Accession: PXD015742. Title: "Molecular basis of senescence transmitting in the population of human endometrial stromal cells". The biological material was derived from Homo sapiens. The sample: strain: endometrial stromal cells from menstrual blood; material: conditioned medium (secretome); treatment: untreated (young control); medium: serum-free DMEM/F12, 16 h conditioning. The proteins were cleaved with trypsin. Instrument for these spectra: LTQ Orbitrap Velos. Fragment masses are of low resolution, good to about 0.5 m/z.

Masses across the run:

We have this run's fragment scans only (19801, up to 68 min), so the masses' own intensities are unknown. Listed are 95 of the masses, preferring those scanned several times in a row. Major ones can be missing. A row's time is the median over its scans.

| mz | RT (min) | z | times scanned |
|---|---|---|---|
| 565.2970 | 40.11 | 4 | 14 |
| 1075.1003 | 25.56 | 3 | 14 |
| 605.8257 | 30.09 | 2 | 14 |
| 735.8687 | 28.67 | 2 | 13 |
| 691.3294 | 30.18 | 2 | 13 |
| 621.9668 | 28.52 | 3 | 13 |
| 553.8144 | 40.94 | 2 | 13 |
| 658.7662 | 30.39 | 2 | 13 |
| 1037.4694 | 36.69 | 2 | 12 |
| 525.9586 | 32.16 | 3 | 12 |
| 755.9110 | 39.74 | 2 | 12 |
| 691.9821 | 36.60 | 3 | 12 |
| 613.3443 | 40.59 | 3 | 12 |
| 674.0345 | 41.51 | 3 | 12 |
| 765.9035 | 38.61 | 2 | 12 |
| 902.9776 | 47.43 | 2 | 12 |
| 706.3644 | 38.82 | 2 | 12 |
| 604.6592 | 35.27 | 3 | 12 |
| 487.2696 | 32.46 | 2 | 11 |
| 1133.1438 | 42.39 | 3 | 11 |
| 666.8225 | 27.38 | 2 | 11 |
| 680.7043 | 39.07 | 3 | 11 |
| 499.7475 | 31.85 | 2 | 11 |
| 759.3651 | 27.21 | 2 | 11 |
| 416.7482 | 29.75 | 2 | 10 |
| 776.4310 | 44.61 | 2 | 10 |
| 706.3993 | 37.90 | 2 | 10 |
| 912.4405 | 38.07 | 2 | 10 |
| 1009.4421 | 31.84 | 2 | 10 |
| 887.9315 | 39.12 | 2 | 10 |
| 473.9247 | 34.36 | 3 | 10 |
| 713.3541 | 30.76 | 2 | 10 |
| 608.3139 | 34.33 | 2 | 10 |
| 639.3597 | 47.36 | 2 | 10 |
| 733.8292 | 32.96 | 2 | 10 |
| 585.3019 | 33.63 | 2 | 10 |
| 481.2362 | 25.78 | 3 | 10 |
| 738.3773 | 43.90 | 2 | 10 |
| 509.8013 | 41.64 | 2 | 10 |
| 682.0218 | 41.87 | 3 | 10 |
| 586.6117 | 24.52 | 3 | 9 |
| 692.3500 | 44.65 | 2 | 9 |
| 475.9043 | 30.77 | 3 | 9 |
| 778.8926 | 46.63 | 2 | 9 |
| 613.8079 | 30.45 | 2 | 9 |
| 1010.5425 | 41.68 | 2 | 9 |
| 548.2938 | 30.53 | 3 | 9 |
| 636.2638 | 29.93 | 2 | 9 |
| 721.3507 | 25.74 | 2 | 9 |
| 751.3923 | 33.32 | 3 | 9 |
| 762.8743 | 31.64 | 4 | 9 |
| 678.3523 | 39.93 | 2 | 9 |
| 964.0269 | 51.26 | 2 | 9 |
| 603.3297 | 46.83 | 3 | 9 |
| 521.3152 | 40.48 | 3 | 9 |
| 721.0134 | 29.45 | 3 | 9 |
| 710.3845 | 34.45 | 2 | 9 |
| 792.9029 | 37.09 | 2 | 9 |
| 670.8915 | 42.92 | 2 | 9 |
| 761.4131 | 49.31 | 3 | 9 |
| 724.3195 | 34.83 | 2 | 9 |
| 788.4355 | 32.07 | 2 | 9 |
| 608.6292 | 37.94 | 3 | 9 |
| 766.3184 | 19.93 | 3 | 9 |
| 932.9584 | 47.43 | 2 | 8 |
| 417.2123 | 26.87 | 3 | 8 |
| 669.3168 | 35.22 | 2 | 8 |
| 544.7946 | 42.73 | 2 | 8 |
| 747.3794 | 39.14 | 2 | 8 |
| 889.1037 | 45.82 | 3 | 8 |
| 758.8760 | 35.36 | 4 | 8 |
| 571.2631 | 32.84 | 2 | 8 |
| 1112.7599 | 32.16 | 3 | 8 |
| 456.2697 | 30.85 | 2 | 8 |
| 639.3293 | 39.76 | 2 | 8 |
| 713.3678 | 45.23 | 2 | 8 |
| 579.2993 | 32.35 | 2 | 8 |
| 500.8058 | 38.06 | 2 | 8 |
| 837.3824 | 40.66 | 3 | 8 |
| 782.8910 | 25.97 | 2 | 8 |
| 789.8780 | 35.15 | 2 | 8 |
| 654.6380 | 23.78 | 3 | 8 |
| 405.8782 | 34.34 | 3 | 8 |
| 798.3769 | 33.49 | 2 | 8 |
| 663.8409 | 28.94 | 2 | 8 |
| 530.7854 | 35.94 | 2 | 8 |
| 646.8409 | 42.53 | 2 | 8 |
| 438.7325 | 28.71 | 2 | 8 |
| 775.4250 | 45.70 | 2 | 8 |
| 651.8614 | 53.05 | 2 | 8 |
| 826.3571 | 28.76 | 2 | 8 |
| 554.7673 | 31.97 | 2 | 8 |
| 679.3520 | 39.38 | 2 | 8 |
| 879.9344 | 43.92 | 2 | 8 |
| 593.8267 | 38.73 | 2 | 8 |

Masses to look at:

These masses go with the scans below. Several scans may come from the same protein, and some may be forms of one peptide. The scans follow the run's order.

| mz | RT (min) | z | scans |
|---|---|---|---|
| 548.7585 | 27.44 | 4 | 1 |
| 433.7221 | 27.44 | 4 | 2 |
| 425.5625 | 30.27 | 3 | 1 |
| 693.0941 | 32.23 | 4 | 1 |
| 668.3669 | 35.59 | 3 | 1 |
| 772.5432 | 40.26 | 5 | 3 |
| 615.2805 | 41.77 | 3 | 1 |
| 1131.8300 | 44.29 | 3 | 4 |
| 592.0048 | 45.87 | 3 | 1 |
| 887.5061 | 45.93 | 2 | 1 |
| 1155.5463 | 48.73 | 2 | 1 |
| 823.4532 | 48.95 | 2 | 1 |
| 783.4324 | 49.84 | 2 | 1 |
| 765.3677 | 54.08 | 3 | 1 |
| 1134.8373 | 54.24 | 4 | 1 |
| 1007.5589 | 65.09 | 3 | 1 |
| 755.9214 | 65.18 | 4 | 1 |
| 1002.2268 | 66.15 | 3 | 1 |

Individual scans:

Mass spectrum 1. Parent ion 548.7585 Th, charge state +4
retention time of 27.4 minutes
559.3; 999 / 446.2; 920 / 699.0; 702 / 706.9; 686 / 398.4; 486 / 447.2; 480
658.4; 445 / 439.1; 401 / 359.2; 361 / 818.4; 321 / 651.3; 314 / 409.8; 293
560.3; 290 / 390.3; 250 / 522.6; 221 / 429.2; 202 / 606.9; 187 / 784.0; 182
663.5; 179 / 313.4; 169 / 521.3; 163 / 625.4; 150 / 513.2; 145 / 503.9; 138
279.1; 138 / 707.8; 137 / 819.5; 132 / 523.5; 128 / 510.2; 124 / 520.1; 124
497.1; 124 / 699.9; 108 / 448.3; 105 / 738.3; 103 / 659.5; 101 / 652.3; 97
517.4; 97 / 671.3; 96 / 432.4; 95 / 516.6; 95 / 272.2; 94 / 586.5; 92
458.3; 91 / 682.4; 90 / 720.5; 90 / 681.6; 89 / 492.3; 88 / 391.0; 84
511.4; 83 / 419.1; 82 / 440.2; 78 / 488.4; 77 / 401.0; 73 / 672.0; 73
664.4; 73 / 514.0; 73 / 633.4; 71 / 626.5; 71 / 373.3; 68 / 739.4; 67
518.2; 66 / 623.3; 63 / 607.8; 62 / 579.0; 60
Call: VFSWLQQEGHLSEEEM(ox)AR - 99%
Source protein: Trifunctional purine biosynthetic protein adenosine-3 (GART, P22102)
Labelled peaks: [(373.3, "y9^3+"), (559.3, "y9^2+"), (606.9, "b10^2+"), (651.3, "y5"), (663.5, "b11^2+"), (706.9, "b12^2+")]

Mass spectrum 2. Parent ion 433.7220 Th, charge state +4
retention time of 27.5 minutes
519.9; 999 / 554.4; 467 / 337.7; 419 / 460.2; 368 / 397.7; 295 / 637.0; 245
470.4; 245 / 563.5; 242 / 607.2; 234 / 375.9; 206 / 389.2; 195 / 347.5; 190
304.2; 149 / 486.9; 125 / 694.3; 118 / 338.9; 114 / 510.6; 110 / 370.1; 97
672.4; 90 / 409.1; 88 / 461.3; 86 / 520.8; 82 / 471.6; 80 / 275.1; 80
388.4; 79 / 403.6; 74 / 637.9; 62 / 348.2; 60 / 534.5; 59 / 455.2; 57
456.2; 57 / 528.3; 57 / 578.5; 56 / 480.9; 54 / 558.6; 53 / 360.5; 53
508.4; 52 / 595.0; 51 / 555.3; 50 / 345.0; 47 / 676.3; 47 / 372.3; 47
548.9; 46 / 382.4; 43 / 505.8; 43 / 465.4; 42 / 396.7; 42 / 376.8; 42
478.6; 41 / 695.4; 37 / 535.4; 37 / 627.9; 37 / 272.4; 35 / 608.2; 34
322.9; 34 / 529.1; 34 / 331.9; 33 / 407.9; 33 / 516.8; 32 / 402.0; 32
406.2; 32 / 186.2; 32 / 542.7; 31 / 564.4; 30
Call: LKHYGPGWVSM(ox)ANAGK - 99%
Source protein: Peptidyl-prolyl cis-trans isomerase B (PPIB, P23284)
Labelled peaks: [(275.1, "y3"), (304.2, "y6^2+"), (375.9, "b10^3+"), (389.2, "y4"), (460.2, "y5"), (461.3, "y5 M+1"), (470.4, "b8^2+"), (486.9, "b13^3+"), (519.9, "b9^2+"), (554.4, "b10-H2O^2+"), (563.5, "b10^2+"), (607.2, "y6"), (608.2, "y6 M+1"), (637.0, "b11^2+"), (672.4, "b12^2+"), (676.3, "y7-H2O"), (694.3, "y7"), (695.4, "y7 M+1")]

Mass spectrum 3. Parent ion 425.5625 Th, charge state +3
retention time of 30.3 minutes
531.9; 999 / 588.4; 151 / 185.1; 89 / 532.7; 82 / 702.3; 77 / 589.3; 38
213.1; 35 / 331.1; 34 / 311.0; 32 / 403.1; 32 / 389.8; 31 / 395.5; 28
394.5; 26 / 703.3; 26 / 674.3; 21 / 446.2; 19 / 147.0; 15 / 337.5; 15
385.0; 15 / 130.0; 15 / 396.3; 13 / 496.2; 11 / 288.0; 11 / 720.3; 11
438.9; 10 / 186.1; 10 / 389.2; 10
Call: VVEGTAAQSSGLR - 65% or PYAGGAAQLALDK - 10%
Source protein: Serine protease HTRA4 (HTRA4, P83105), if the peptide is right
Labelled peaks (top candidate): [(395.5, "y8^2+"), (588.4, "y12^2+")]

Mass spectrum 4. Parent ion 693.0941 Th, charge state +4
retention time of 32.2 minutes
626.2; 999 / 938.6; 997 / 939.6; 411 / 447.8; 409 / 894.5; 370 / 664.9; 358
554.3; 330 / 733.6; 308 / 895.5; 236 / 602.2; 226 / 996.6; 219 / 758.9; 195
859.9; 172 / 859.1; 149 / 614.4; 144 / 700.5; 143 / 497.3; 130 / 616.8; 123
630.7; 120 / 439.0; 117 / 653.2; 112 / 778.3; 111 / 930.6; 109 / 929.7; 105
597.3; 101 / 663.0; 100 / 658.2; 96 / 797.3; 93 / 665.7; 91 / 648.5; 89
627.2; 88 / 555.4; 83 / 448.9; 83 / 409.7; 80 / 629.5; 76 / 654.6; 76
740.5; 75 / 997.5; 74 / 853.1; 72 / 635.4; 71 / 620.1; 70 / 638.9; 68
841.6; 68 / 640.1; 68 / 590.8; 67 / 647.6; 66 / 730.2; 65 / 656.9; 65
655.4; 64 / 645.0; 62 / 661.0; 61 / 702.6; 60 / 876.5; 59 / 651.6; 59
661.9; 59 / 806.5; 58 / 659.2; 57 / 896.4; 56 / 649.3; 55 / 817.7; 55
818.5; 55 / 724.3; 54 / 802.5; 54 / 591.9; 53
Call: GHNGLQGLPGIAGHHGDQGAPGSVGPAGPR with an M+1 precursor - 90%
Source protein: Collagen alpha-2(I) chain (COL1A2, P08123)
Labelled peaks: [(447.8, "y10^2+"), (497.3, "y5"), (554.3, "y6"), (555.4, "y6 M+1"), (602.2, "b19^3+"), (635.4, "y7-H2O"), (653.2, "y7"), (658.2, "b21^3+"), (664.9, "y22^3+"), (740.5, "y8"), (797.3, "y9"), (859.1, "y28^3+"), (876.5, "y10-H2O"), (894.5, "y10"), (895.5, "y10 M+1"), (996.6, "y22^2+")]

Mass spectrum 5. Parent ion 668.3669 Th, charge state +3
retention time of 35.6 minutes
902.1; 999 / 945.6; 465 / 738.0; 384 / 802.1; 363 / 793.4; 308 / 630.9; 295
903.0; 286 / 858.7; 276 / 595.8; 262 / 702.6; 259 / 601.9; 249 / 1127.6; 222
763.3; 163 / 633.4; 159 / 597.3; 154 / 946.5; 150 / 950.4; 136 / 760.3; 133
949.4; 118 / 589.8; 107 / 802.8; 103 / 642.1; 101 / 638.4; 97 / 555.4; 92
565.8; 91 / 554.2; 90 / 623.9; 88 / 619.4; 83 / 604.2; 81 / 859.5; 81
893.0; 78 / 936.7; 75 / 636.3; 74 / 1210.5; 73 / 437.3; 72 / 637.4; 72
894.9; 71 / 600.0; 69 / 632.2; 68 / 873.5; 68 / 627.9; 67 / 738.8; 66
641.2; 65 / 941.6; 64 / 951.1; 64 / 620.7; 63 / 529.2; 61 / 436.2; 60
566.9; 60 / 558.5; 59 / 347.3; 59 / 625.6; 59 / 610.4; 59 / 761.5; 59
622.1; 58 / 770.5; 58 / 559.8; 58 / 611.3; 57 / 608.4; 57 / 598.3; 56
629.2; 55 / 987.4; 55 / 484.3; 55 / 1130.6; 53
Call: LSSLQAGTKEDLYLHSLK - 99%
Source protein: Transcobalamin-2 (TCN2, P20062)
Labelled peaks: [(347.3, "y3"), (437.3, "y7^2+"), (484.3, "y4"), (565.8, "b11^2+"), (597.3, "y5"), (598.3, "y5 M+1"), (601.9, "y16^3+"), (630.9, "y17^3+"), (702.6, "y12^2+"), (738.0, "y13^2+"), (760.3, "y6 or b14^2+"), (802.1, "y14^2+"), (858.7, "y15^2+"), (873.5, "y7"), (902.1, "y16^2+"), (945.6, "y17^2+"), (1130.6, "b11")]

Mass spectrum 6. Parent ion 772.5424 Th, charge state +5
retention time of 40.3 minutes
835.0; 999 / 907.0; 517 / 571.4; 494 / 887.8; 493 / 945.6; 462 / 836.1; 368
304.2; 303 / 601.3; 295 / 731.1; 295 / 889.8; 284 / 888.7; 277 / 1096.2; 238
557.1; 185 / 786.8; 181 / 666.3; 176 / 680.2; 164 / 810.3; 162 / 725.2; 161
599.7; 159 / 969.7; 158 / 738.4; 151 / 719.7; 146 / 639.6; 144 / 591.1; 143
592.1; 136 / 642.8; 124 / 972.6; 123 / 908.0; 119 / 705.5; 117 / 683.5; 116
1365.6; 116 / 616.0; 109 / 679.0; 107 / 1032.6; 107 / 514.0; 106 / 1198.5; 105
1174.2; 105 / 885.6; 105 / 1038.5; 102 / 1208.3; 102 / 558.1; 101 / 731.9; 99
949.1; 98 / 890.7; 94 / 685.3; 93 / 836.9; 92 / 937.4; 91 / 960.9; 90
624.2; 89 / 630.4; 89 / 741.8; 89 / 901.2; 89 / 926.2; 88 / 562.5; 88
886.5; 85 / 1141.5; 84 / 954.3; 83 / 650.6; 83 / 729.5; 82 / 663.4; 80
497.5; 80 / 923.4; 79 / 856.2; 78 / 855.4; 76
Call: GDHRDNSPFDGPGGNLAHAFQPGPGIGGDAHFDEDER - 90%
Source protein: Interstitial collagenase (MMP1, P03956)
Labelled peaks: [(304.2, "y2"), (514.0, "b9^2+"), (571.4, "b10^2+"), (599.7, "b11^2+"), (663.4, "y5"), (705.5, "b14^2+"), (810.3, "y6"), (835.0, "y16^2+"), (855.4, "y25^3+"), (887.8, "y26^3+"), (907.0, "y27^3+"), (923.4, "b18^2+"), (945.6, "y28^3+"), (972.6, "y18^2+"), (1096.2, "b21^2+"), (1141.5, "b10"), (1198.5, "b11")]

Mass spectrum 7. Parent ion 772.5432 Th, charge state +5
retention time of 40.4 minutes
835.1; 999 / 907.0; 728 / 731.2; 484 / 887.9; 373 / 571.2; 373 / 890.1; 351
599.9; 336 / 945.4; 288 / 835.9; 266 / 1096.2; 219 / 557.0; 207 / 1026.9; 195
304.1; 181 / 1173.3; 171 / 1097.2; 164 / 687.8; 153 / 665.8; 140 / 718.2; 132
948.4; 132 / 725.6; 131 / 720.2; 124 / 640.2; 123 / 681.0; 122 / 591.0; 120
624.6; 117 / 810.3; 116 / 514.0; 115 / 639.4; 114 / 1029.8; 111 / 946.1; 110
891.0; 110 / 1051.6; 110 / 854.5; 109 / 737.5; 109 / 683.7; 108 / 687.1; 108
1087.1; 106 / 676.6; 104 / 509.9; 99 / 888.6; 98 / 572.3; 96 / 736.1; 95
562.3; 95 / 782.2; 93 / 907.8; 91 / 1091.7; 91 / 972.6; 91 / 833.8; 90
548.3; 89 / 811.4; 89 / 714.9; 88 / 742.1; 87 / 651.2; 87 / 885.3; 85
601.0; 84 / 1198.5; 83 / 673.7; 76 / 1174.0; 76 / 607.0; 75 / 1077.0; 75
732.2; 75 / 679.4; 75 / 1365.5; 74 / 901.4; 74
Same precursor as scan 6 and at about the same time. Recurring here: that scan's b21^2+, y2, y6, y16^2+, y18^2+, y26^3+, y27^3+ and y28^3+.
Call: GDHRDNSPFDGPGGNLAHAFQPGPGIGGDAHFDEDER - 90%
Source protein: Interstitial collagenase (MMP1, P03956)
Labelled peaks: [(304.1, "y2"), (509.9, "y8^2+"), (514.0, "b9^2+"), (548.3, "y4"), (571.2, "b10^2+"), (599.9, "b11^2+"), (681.0, "y12^2+"), (718.2, "y20^3+"), (731.2, "b21^3+"), (782.2, "b7"), (810.3, "y6"), (835.1, "y16^2+"), (854.5, "b17^2+"), (887.9, "y26^3+"), (907.0, "y27^3+"), (945.4, "y28^3+"), (972.6, "y18^2+"), (1087.1, "b21-H2O^2+"), (1096.2, "b21^2+"), (1198.5, "b11")]

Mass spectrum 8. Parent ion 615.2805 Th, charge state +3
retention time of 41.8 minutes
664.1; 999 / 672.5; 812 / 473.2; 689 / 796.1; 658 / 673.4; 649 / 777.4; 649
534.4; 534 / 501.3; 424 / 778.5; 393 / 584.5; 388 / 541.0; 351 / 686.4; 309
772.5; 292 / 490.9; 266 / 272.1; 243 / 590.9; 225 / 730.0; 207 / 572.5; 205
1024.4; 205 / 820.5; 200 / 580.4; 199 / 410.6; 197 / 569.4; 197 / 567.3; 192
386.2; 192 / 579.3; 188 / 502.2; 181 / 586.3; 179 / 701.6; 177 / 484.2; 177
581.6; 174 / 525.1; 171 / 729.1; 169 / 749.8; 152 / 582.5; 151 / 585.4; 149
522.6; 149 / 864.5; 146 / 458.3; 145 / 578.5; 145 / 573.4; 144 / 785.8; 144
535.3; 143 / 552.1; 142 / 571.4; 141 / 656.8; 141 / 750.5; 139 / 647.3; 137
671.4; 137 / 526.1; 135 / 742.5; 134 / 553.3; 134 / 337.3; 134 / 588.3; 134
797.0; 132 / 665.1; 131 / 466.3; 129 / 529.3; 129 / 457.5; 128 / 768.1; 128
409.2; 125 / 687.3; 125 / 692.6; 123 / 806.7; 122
Call: SGENLYLSC(cam)FAESNPR - 99%
Source protein: Pregnancy-specific beta-1-glycoprotein 4 (PSG4, Q00888)
Labelled peaks: [(272.1, "y2"), (337.3, "y6^2+"), (386.2, "y3"), (473.2, "y4"), (484.2, "b5-NH3"), (490.9, "y8^2+"), (501.3, "b5"), (502.2, "b5 M+1"), (534.4, "y9^2+"), (586.3, "b10^2+"), (590.9, "y10^2+"), (672.5, "y11^2+"), (686.4, "b12^2+"), (729.1, "y12^2+"), (730.0, "b13^2+"), (777.4, "b7"), (778.5, "b7 M+1"), (785.8, "y13^2+"), (820.5, "y7"), (864.5, "b8"), (1024.4, "b9")]

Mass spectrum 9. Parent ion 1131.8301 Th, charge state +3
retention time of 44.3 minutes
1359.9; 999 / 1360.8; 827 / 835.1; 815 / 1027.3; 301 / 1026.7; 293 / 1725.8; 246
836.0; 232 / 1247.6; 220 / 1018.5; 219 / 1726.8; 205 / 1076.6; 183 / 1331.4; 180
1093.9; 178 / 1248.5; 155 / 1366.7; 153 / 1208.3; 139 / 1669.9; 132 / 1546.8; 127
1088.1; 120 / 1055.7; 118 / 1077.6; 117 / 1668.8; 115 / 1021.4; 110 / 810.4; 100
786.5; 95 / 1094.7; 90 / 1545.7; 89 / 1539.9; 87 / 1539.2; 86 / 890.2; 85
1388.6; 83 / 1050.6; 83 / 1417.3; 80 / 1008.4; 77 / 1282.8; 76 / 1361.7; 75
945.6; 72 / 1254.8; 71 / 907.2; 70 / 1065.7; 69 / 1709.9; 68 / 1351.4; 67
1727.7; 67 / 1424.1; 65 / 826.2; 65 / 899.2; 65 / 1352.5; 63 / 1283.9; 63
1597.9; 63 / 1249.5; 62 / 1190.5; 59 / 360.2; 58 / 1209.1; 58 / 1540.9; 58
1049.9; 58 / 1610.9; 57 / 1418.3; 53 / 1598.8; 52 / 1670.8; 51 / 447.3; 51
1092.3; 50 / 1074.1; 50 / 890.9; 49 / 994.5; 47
Compared with scan 6, the neutral mass is about 465.21 Da lighter. Recurring here: scan 6's y6, y16^2+ and y27^3+.
Call: DNSPFDGPGGNLAHAFQPGPGIGGDAHFDEDER - 99%
Source protein: Interstitial collagenase (MMP1, P03956)
Labelled peaks: [(786.5, "y15^2+"), (810.4, "y6"), (835.1, "y16^2+"), (899.2, "y17^2+"), (907.2, "y27^3+"), (994.5, "y29^3+"), (1018.5, "y8"), (1026.7, "y30^3+"), (1055.7, "y31^3+"), (1074.1, "b22^2+"), (1076.6, "y20^2+"), (1093.9, "y32^3+ or b23-H2O^2+"), (1190.5, "y10"), (1247.6, "y11"), (1248.5, "y11 M+1"), (1282.8, "y25^2+"), (1331.4, "y26^2+"), (1359.9, "y27^2+"), (1417.3, "y28^2+"), (1539.2, "y30^2+"), (1545.7, "b31^2+"), (1597.9, "b16"), (1598.8, "b16 M+1"), (1668.8, "y16"), (1669.9, "y16 M+1"), (1725.8, "b17"), (1726.8, "b17 M+1")]

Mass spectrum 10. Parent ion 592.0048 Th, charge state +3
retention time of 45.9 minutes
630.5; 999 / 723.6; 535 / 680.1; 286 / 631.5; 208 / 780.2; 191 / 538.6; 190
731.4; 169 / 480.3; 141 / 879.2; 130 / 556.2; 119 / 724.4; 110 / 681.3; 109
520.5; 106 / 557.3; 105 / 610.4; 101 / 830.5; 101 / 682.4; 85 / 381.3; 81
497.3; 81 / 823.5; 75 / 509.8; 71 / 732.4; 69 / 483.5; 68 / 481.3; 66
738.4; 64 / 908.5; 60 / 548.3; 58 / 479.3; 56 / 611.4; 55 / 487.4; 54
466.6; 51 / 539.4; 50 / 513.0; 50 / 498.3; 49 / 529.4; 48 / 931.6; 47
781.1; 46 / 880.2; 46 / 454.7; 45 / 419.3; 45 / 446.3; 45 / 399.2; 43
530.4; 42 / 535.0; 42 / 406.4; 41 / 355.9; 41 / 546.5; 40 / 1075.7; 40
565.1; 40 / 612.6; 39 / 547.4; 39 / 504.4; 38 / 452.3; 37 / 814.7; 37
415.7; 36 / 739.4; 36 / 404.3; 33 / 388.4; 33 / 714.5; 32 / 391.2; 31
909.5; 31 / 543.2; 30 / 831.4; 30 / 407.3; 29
Call: QSISVLAGSTVEDVLKK - 99%
Source protein: Transcobalamin-2 (TCN2, P20062)
Labelled peaks: [(388.4, "y3"), (399.2, "b4-NH3"), (487.4, "y4"), (497.3, "b5-H2O"), (509.8, "y9^2+"), (520.5, "y15^3+"), (538.6, "y10^2+"), (610.4, "b6-H2O"), (630.5, "y12^2+"), (680.1, "y13^2+"), (723.6, "y14^2+"), (731.4, "y6"), (732.4, "y6 M+1"), (780.2, "y15^2+"), (823.5, "y16^2+"), (830.5, "y7"), (831.4, "y7 M+1"), (931.6, "y8"), (1075.7, "y10")]

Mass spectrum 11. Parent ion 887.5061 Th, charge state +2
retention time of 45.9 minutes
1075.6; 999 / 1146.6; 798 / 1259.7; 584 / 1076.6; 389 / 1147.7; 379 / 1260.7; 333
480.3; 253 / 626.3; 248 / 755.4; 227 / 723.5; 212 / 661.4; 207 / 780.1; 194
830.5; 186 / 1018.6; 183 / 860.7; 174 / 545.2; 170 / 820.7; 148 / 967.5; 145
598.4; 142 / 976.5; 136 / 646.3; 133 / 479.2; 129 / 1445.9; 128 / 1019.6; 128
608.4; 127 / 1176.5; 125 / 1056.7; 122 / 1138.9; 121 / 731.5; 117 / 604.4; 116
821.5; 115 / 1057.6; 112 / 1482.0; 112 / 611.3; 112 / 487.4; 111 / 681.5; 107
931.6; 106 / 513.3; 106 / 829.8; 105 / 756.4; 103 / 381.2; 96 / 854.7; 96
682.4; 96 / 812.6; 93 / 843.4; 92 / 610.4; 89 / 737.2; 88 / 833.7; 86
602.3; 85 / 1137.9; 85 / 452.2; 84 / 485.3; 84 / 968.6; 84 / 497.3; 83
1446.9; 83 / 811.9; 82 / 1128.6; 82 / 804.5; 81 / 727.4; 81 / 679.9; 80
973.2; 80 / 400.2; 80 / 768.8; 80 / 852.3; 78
The same neutral mass as scan 10, at another charge and at about the same time. The peaks in common include that scan's y4, y6, y7, y8, y10, y13^2+, y14^2+ and y15^2+.
Call: QSISVLAGSTVEDVLKK - 99%
Source protein: Transcobalamin-2 (TCN2, P20062)
Labelled peaks: [(487.4, "y4"), (497.3, "b5-H2O"), (602.3, "y5"), (610.4, "b6-H2O"), (611.3, "b6-NH3"), (679.9, "y13^2+"), (681.5, "b7-H2O"), (723.5, "y14^2+"), (731.5, "y6"), (780.1, "y15^2+"), (830.5, "y7"), (843.4, "b9"), (931.6, "y8"), (1018.6, "y9"), (1019.6, "y9 M+1"), (1075.6, "y10"), (1076.6, "y10 M+1"), (1146.6, "y11"), (1147.7, "y11 M+1"), (1259.7, "y12"), (1260.7, "y12 M+1"), (1445.9, "y14"), (1446.9, "y14 M+1")]

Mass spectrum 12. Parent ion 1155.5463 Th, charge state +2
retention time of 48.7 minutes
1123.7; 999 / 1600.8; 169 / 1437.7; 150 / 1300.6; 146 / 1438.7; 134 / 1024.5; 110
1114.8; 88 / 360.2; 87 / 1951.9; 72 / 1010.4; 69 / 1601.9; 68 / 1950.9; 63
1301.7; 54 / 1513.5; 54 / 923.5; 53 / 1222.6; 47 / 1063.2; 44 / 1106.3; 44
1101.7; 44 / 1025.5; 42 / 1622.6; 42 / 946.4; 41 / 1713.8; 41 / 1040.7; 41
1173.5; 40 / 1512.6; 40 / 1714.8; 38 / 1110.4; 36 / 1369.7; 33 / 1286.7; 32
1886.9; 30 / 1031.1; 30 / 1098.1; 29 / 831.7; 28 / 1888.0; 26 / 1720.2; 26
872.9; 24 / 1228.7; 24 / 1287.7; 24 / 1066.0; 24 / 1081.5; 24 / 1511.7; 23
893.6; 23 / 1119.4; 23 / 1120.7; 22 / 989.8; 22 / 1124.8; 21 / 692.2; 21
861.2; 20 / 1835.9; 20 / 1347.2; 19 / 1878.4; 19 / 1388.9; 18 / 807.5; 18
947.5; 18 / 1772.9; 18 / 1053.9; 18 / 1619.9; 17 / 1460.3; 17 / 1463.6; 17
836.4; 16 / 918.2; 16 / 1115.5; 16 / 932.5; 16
Call: GQM(ox)TYLYHYITSYVVDGQR - 99%
Source protein: Pregnancy-specific beta-1-glycoprotein 4 (PSG4, Q00888)
Labelled peaks: [(360.2, "y3"), (692.2, "b6-H2O"), (836.4, "y7"), (923.5, "y8"), (1010.4, "b8"), (1024.5, "y9"), (1025.5, "y9 M+1"), (1063.2, "y17^2+"), (1173.5, "b9"), (1286.7, "b10"), (1287.7, "b10 M+1"), (1300.6, "y11"), (1301.7, "y11 M+1"), (1369.7, "b11-H2O"), (1437.7, "y12"), (1438.7, "y12 M+1"), (1600.8, "y13"), (1601.9, "y13 M+1"), (1713.8, "y14"), (1714.8, "y14 M+1"), (1835.9, "b15"), (1950.9, "b16"), (1951.9, "b16 M+1")]

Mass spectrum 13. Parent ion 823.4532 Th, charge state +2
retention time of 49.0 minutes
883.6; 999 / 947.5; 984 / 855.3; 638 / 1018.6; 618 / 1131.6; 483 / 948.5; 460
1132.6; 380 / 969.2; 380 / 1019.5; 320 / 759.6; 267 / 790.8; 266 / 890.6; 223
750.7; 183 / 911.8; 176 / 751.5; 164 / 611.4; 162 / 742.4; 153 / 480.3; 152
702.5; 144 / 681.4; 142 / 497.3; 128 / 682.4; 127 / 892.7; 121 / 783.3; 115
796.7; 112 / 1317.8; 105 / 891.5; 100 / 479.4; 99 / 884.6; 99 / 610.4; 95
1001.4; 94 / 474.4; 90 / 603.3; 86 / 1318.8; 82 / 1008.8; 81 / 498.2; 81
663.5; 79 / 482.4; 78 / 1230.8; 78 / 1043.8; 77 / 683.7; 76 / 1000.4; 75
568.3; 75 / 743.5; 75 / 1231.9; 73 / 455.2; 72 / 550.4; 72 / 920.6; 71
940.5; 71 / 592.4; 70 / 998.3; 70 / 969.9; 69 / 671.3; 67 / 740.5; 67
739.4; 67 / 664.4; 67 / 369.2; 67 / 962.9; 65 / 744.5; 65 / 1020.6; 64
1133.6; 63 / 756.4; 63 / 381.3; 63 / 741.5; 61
Against scan 10, this peptide measures about 128.10 Da lighter. Shifted by that mass, divided by the ion's charge: that scan's y6 to 603.3 (y5 here), y7 to 702.5 (y6 here), y10 to 947.5 (y9 here), y16^2+ to 759.6 (y15^2+ here).
Call: QSISVLAGSTVEDVLK - 99%
Source protein: Transcobalamin-2 (TCN2, P20062)
Labelled peaks: [(474.4, "y4"), (497.3, "b5-H2O"), (603.3, "y5"), (610.4, "b6-H2O"), (611.4, "b6-NH3"), (681.4, "b7-H2O"), (702.5, "y6"), (739.4, "b8-NH3"), (756.4, "b8"), (759.6, "y15^2+"), (890.6, "y8"), (891.5, "y8 M+1"), (947.5, "y9"), (948.5, "y9 M+1"), (1018.6, "y10"), (1019.5, "y10 M+1"), (1131.6, "y11"), (1132.6, "y11 M+1"), (1230.8, "y12"), (1231.9, "y12 M+1"), (1317.8, "y13"), (1318.8, "y13 M+1")]

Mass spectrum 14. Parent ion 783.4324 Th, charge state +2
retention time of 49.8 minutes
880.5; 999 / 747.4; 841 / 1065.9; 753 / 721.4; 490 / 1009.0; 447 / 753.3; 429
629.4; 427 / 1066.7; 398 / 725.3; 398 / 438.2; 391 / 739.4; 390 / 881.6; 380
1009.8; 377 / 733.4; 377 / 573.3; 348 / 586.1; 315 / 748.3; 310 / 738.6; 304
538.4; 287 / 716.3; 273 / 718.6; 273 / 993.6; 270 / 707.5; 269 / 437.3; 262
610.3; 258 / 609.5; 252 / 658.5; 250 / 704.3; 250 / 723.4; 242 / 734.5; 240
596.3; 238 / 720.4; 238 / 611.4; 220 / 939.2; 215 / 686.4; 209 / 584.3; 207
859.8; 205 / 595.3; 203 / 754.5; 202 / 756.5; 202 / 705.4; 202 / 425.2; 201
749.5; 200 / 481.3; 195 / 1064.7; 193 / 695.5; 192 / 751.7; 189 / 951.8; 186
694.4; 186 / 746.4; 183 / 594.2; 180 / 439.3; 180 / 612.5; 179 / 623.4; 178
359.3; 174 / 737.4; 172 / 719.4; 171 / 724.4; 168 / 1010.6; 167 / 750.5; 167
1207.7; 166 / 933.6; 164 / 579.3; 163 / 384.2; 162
Call: IIGAM(ox)AIFFQVSPR - 90%
Source protein: Receptor-type tyrosine-protein phosphatase gamma (PTPRG, P23470)
Labelled peaks: [(359.3, "y3"), (573.3, "b6"), (686.4, "b7"), (733.4, "y6"), (880.5, "y7"), (881.6, "y7 M+1"), (993.6, "y8"), (1064.7, "y9"), (1207.7, "b11")]

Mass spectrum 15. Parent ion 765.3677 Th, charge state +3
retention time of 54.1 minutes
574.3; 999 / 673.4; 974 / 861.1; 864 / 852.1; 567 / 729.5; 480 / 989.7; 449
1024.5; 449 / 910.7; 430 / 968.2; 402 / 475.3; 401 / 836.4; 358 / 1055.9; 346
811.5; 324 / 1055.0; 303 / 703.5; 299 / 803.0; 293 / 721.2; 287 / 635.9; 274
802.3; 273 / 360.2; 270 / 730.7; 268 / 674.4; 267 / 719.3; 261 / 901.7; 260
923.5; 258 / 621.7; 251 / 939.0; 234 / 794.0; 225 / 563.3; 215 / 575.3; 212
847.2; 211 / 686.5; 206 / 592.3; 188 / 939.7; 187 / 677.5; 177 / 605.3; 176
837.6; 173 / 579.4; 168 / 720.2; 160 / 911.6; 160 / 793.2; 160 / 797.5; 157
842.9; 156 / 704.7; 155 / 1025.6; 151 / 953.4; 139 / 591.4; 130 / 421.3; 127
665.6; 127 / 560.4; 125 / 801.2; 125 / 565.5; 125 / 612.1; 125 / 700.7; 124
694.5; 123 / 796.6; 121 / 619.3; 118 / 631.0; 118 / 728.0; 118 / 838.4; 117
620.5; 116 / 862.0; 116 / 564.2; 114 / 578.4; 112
Against scan 12, the neutral mass is about 16.00 Da lighter. The peaks in common include that scan's y3, y7, y8 and y9. Moved by the same mass, divided by the ion's charge: scan 12's y17^2+ to 1055.0.
Call: GQMTYLYHYITSYVVDGQR - 99%
Source protein: Pregnancy-specific beta-1-glycoprotein 4 (PSG4, Q00888)
Labelled peaks: [(360.2, "y3"), (475.3, "y4"), (574.3, "y5"), (575.3, "y5 M+1"), (579.4, "b9^2+"), (635.9, "b10^2+"), (673.4, "y6"), (674.4, "y6 M+1"), (686.5, "b11^2+"), (801.2, "y13^2+"), (811.5, "b13^2+"), (836.4, "y7"), (837.6, "y7 M+1"), (852.1, "b14-H2O^2+"), (861.1, "b14^2+"), (910.7, "b15^2+"), (923.5, "y8"), (939.0, "y15^2+"), (968.2, "b16^2+"), (989.7, "y16^2+"), (1024.5, "y9"), (1025.6, "y9 M+1"), (1055.0, "y17^2+")]

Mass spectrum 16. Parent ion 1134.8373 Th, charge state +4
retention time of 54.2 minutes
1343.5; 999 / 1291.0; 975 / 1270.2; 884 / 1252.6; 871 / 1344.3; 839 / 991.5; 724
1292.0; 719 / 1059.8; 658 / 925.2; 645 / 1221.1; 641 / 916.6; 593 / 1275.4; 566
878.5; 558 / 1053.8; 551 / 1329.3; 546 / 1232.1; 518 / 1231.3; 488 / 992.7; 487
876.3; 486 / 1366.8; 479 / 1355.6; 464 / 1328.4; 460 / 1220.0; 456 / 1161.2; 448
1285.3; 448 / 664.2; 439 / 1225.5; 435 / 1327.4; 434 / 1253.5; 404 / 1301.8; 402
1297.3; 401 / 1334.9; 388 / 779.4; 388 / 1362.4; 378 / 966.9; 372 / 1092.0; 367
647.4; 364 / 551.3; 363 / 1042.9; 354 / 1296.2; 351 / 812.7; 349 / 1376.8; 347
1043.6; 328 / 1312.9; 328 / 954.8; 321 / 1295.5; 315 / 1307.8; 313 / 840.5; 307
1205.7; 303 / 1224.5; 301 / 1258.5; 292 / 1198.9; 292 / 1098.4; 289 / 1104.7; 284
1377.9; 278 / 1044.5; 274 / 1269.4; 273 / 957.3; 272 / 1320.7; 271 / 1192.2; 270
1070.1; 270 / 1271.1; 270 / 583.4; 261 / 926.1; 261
Call: KRQVAFFILLM(ox)LWGEVGSESIQYSVLEETESGTFVANLTK - 40% or AIPYMQVILMLTTDLDGEDEKDKGALDNLLSQLIAELGM(ox)DK - 5%
Source protein: Protocadherin beta-6 (PCDHB6, Q9Y5E3), if the peptide is right
Labelled peaks (top candidate): [(583.4, "b5"), (925.2, "b15^2+"), (1198.9, "b10-H2O"), (1275.4, "b22^2+"), (1295.5, "y24^2+")]

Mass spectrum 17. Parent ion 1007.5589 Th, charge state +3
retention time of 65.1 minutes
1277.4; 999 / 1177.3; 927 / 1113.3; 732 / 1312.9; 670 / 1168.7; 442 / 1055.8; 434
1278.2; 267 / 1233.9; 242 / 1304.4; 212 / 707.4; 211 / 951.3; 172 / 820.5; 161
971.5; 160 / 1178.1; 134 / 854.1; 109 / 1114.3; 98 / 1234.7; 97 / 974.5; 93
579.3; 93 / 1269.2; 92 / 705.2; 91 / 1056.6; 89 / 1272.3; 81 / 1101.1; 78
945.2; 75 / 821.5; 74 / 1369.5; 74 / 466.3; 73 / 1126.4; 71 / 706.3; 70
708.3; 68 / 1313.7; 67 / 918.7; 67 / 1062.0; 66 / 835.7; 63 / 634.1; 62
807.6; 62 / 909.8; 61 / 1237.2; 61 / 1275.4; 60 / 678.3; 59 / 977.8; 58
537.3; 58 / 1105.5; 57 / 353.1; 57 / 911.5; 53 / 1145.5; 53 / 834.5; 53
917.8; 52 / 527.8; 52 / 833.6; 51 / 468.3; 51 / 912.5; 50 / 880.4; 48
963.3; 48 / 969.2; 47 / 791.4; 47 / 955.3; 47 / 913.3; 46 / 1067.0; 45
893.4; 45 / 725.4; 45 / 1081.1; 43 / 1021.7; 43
Call: VALLASLQDGAFQNALM(ox)ISQLLPVLNHK - 90%
Source protein: Transcobalamin-2 (TCN2, P20062)
Labelled peaks: [(468.3, "b5"), (537.3, "b6-H2O"), (705.2, "y12^2+"), (707.4, "y6"), (708.3, "y6 M+1"), (820.5, "y7"), (821.5, "y7 M+1"), (854.1, "y15^2+"), (880.4, "b17^2+"), (911.5, "b9"), (951.3, "y26^3+"), (971.5, "b19-H2O^2+"), (1055.8, "y19^2+"), (1101.1, "b21^2+"), (1113.3, "y20^2+"), (1177.3, "y21^2+"), (1233.9, "y22^2+"), (1277.4, "y23^2+"), (1312.9, "y24^2+")]

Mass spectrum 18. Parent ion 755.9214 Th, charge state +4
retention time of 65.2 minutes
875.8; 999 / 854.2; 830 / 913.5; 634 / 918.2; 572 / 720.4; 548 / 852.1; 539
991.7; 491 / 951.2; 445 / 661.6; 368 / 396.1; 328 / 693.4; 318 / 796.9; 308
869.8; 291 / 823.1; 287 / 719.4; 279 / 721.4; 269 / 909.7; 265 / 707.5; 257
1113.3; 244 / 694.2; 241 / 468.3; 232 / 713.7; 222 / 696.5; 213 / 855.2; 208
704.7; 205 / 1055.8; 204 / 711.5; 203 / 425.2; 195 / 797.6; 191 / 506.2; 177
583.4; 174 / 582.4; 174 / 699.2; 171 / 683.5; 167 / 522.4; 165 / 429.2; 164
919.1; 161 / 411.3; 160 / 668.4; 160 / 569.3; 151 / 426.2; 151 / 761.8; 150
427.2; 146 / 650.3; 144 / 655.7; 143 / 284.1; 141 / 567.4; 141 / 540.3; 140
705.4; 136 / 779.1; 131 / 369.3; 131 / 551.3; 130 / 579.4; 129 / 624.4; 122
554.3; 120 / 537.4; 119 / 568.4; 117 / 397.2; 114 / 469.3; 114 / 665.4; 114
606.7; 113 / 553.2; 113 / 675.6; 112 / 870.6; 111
Same neutral mass as scan 17, in a different charge state and at about the same time. Recurring here: scan 17's b5, y6, y15^2+, y19^2+, y20^2+ and y26^3+.
Call: VALLASLQDGAFQNALM(ox)ISQLLPVLNHK - 99%
Source protein: Transcobalamin-2 (TCN2, P20062)
Labelled peaks: [(284.1, "y2 or b3"), (468.3, "b5"), (537.4, "b6-H2O"), (661.6, "y17^3+"), (668.4, "b7"), (707.5, "y6"), (796.9, "y14^2+ or b8"), (823.1, "y22^3+"), (852.1, "y23^3+"), (854.2, "y15^2+"), (875.8, "y24^3+"), (913.5, "y25^3+"), (918.2, "y16^2+"), (951.2, "y26^3+"), (991.7, "y17^2+"), (1055.8, "y19^2+"), (1113.3, "y20^2+")]

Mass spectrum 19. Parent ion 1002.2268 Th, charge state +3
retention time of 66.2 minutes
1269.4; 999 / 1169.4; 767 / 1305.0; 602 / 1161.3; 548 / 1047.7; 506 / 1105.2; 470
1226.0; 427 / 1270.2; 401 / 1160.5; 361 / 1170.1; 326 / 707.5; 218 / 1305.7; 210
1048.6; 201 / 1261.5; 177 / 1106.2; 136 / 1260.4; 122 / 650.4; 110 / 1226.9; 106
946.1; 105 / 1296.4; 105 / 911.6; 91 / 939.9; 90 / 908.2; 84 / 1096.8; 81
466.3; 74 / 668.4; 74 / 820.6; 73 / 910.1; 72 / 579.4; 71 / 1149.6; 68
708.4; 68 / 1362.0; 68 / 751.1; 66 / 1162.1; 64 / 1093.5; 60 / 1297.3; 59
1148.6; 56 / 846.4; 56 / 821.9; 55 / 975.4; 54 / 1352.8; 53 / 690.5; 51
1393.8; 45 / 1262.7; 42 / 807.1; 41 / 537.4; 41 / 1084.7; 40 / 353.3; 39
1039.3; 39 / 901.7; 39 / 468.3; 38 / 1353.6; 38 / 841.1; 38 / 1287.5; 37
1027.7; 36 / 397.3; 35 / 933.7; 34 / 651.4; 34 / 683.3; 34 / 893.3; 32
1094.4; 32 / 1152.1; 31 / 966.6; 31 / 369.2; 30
Against scan 17, this peptide measures about 16.00 Da lighter. Recurring here: scan 17's b5, b9, y6 and y7. Moved by the same mass, divided by the ion's charge: scan 17's y19^2+ to 1047.7, y20^2+ to 1105.2, y21^2+ to 1169.4, y22^2+ to 1226.0, y23^2+ to 1269.4.
Call: VALLASLQDGAFQNALMISQLLPVLNHK - 99%
Source protein: Transcobalamin-2 (TCN2, P20062)
Labelled peaks: [(397.3, "b4"), (468.3, "b5"), (537.4, "b6-H2O"), (668.4, "b7"), (690.5, "y6-NH3"), (707.5, "y6"), (708.4, "y6 M+1"), (807.1, "b16^2+"), (820.6, "y7"), (908.2, "y25^3+"), (910.1, "y16^2+"), (911.6, "b9"), (933.7, "y8"), (939.9, "y26-H2O^3+ or y26-NH3^3+"), (1047.7, "y19^2+"), (1105.2, "y20^2+"), (1148.6, "y10"), (1169.4, "y21^2+"), (1226.0, "y22^2+"), (1260.4, "y23-H2O^2+"), (1269.4, "y23^2+"), (1305.0, "y24^2+")]

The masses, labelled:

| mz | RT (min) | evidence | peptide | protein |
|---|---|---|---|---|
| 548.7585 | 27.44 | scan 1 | VFSWLQQEGHLSEEEM(ox)AR | GART |
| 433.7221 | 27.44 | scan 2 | LKHYGPGWVSM(ox)ANAGK | PPIB |
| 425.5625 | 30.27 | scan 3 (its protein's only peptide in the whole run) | VVEGTAAQSSGLR (uncertain) | HTRA4, if the peptide is right (rests on one peptide) |
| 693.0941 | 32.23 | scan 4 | GHNGLQGLPGIAGHHGDQGAPGSVGPAGPR with an M+1 precursor | COL1A2 |
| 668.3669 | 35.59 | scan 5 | LSSLQAGTKEDLYLHSLK | TCN2 |
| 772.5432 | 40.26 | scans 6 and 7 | GDHRDNSPFDGPGGNLAHAFQPGPGIGGDAHFDEDER | MMP1 |
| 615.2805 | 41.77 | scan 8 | SGENLYLSC(cam)FAESNPR | PSG4 |
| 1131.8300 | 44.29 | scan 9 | DNSPFDGPGGNLAHAFQPGPGIGGDAHFDEDER | MMP1 |
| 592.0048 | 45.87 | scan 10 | QSISVLAGSTVEDVLKK | TCN2 |
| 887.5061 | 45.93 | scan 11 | QSISVLAGSTVEDVLKK | TCN2 |
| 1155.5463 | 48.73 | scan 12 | GQM(ox)TYLYHYITSYVVDGQR | PSG4 |
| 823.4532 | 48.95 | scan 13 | QSISVLAGSTVEDVLK | TCN2 |
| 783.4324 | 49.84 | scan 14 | IIGAM(ox)AIFFQVSPR | PTPRG |
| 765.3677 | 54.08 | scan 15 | GQMTYLYHYITSYVVDGQR | PSG4 |
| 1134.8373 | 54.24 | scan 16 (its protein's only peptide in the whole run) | KRQVAFFILLM(ox)LWGEVGSESIQYSVLEETESGTFVANLTK (only a guess) | PCDHB6, if the peptide is right (rests on one peptide) |
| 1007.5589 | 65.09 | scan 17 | VALLASLQDGAFQNALM(ox)ISQLLPVLNHK | TCN2 |
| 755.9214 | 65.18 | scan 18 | VALLASLQDGAFQNALM(ox)ISQLLPVLNHK | TCN2 |
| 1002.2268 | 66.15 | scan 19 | VALLASLQDGAFQNALMISQLLPVLNHK | TCN2 |

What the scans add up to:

- Scans 5, 10, 11, 13, 17, 18 and 19: 4 peptides of Transcobalamin-2 (TCN2, P20062). These scans cover residues 60-77, 272-299 and 345-361 of its 427 residues.
- Scans 6, 7 and 9: 2 peptides of Interstitial collagenase (MMP1, P03956). These scans cover residues 166-202 of its 469 residues.
- Scans 8, 12 and 15: 2 peptides of Pregnancy-specific beta-1-glycoprotein 4 (PSG4, Q00888). These scans cover residues 70-88 and 346-361 of its 419 residues.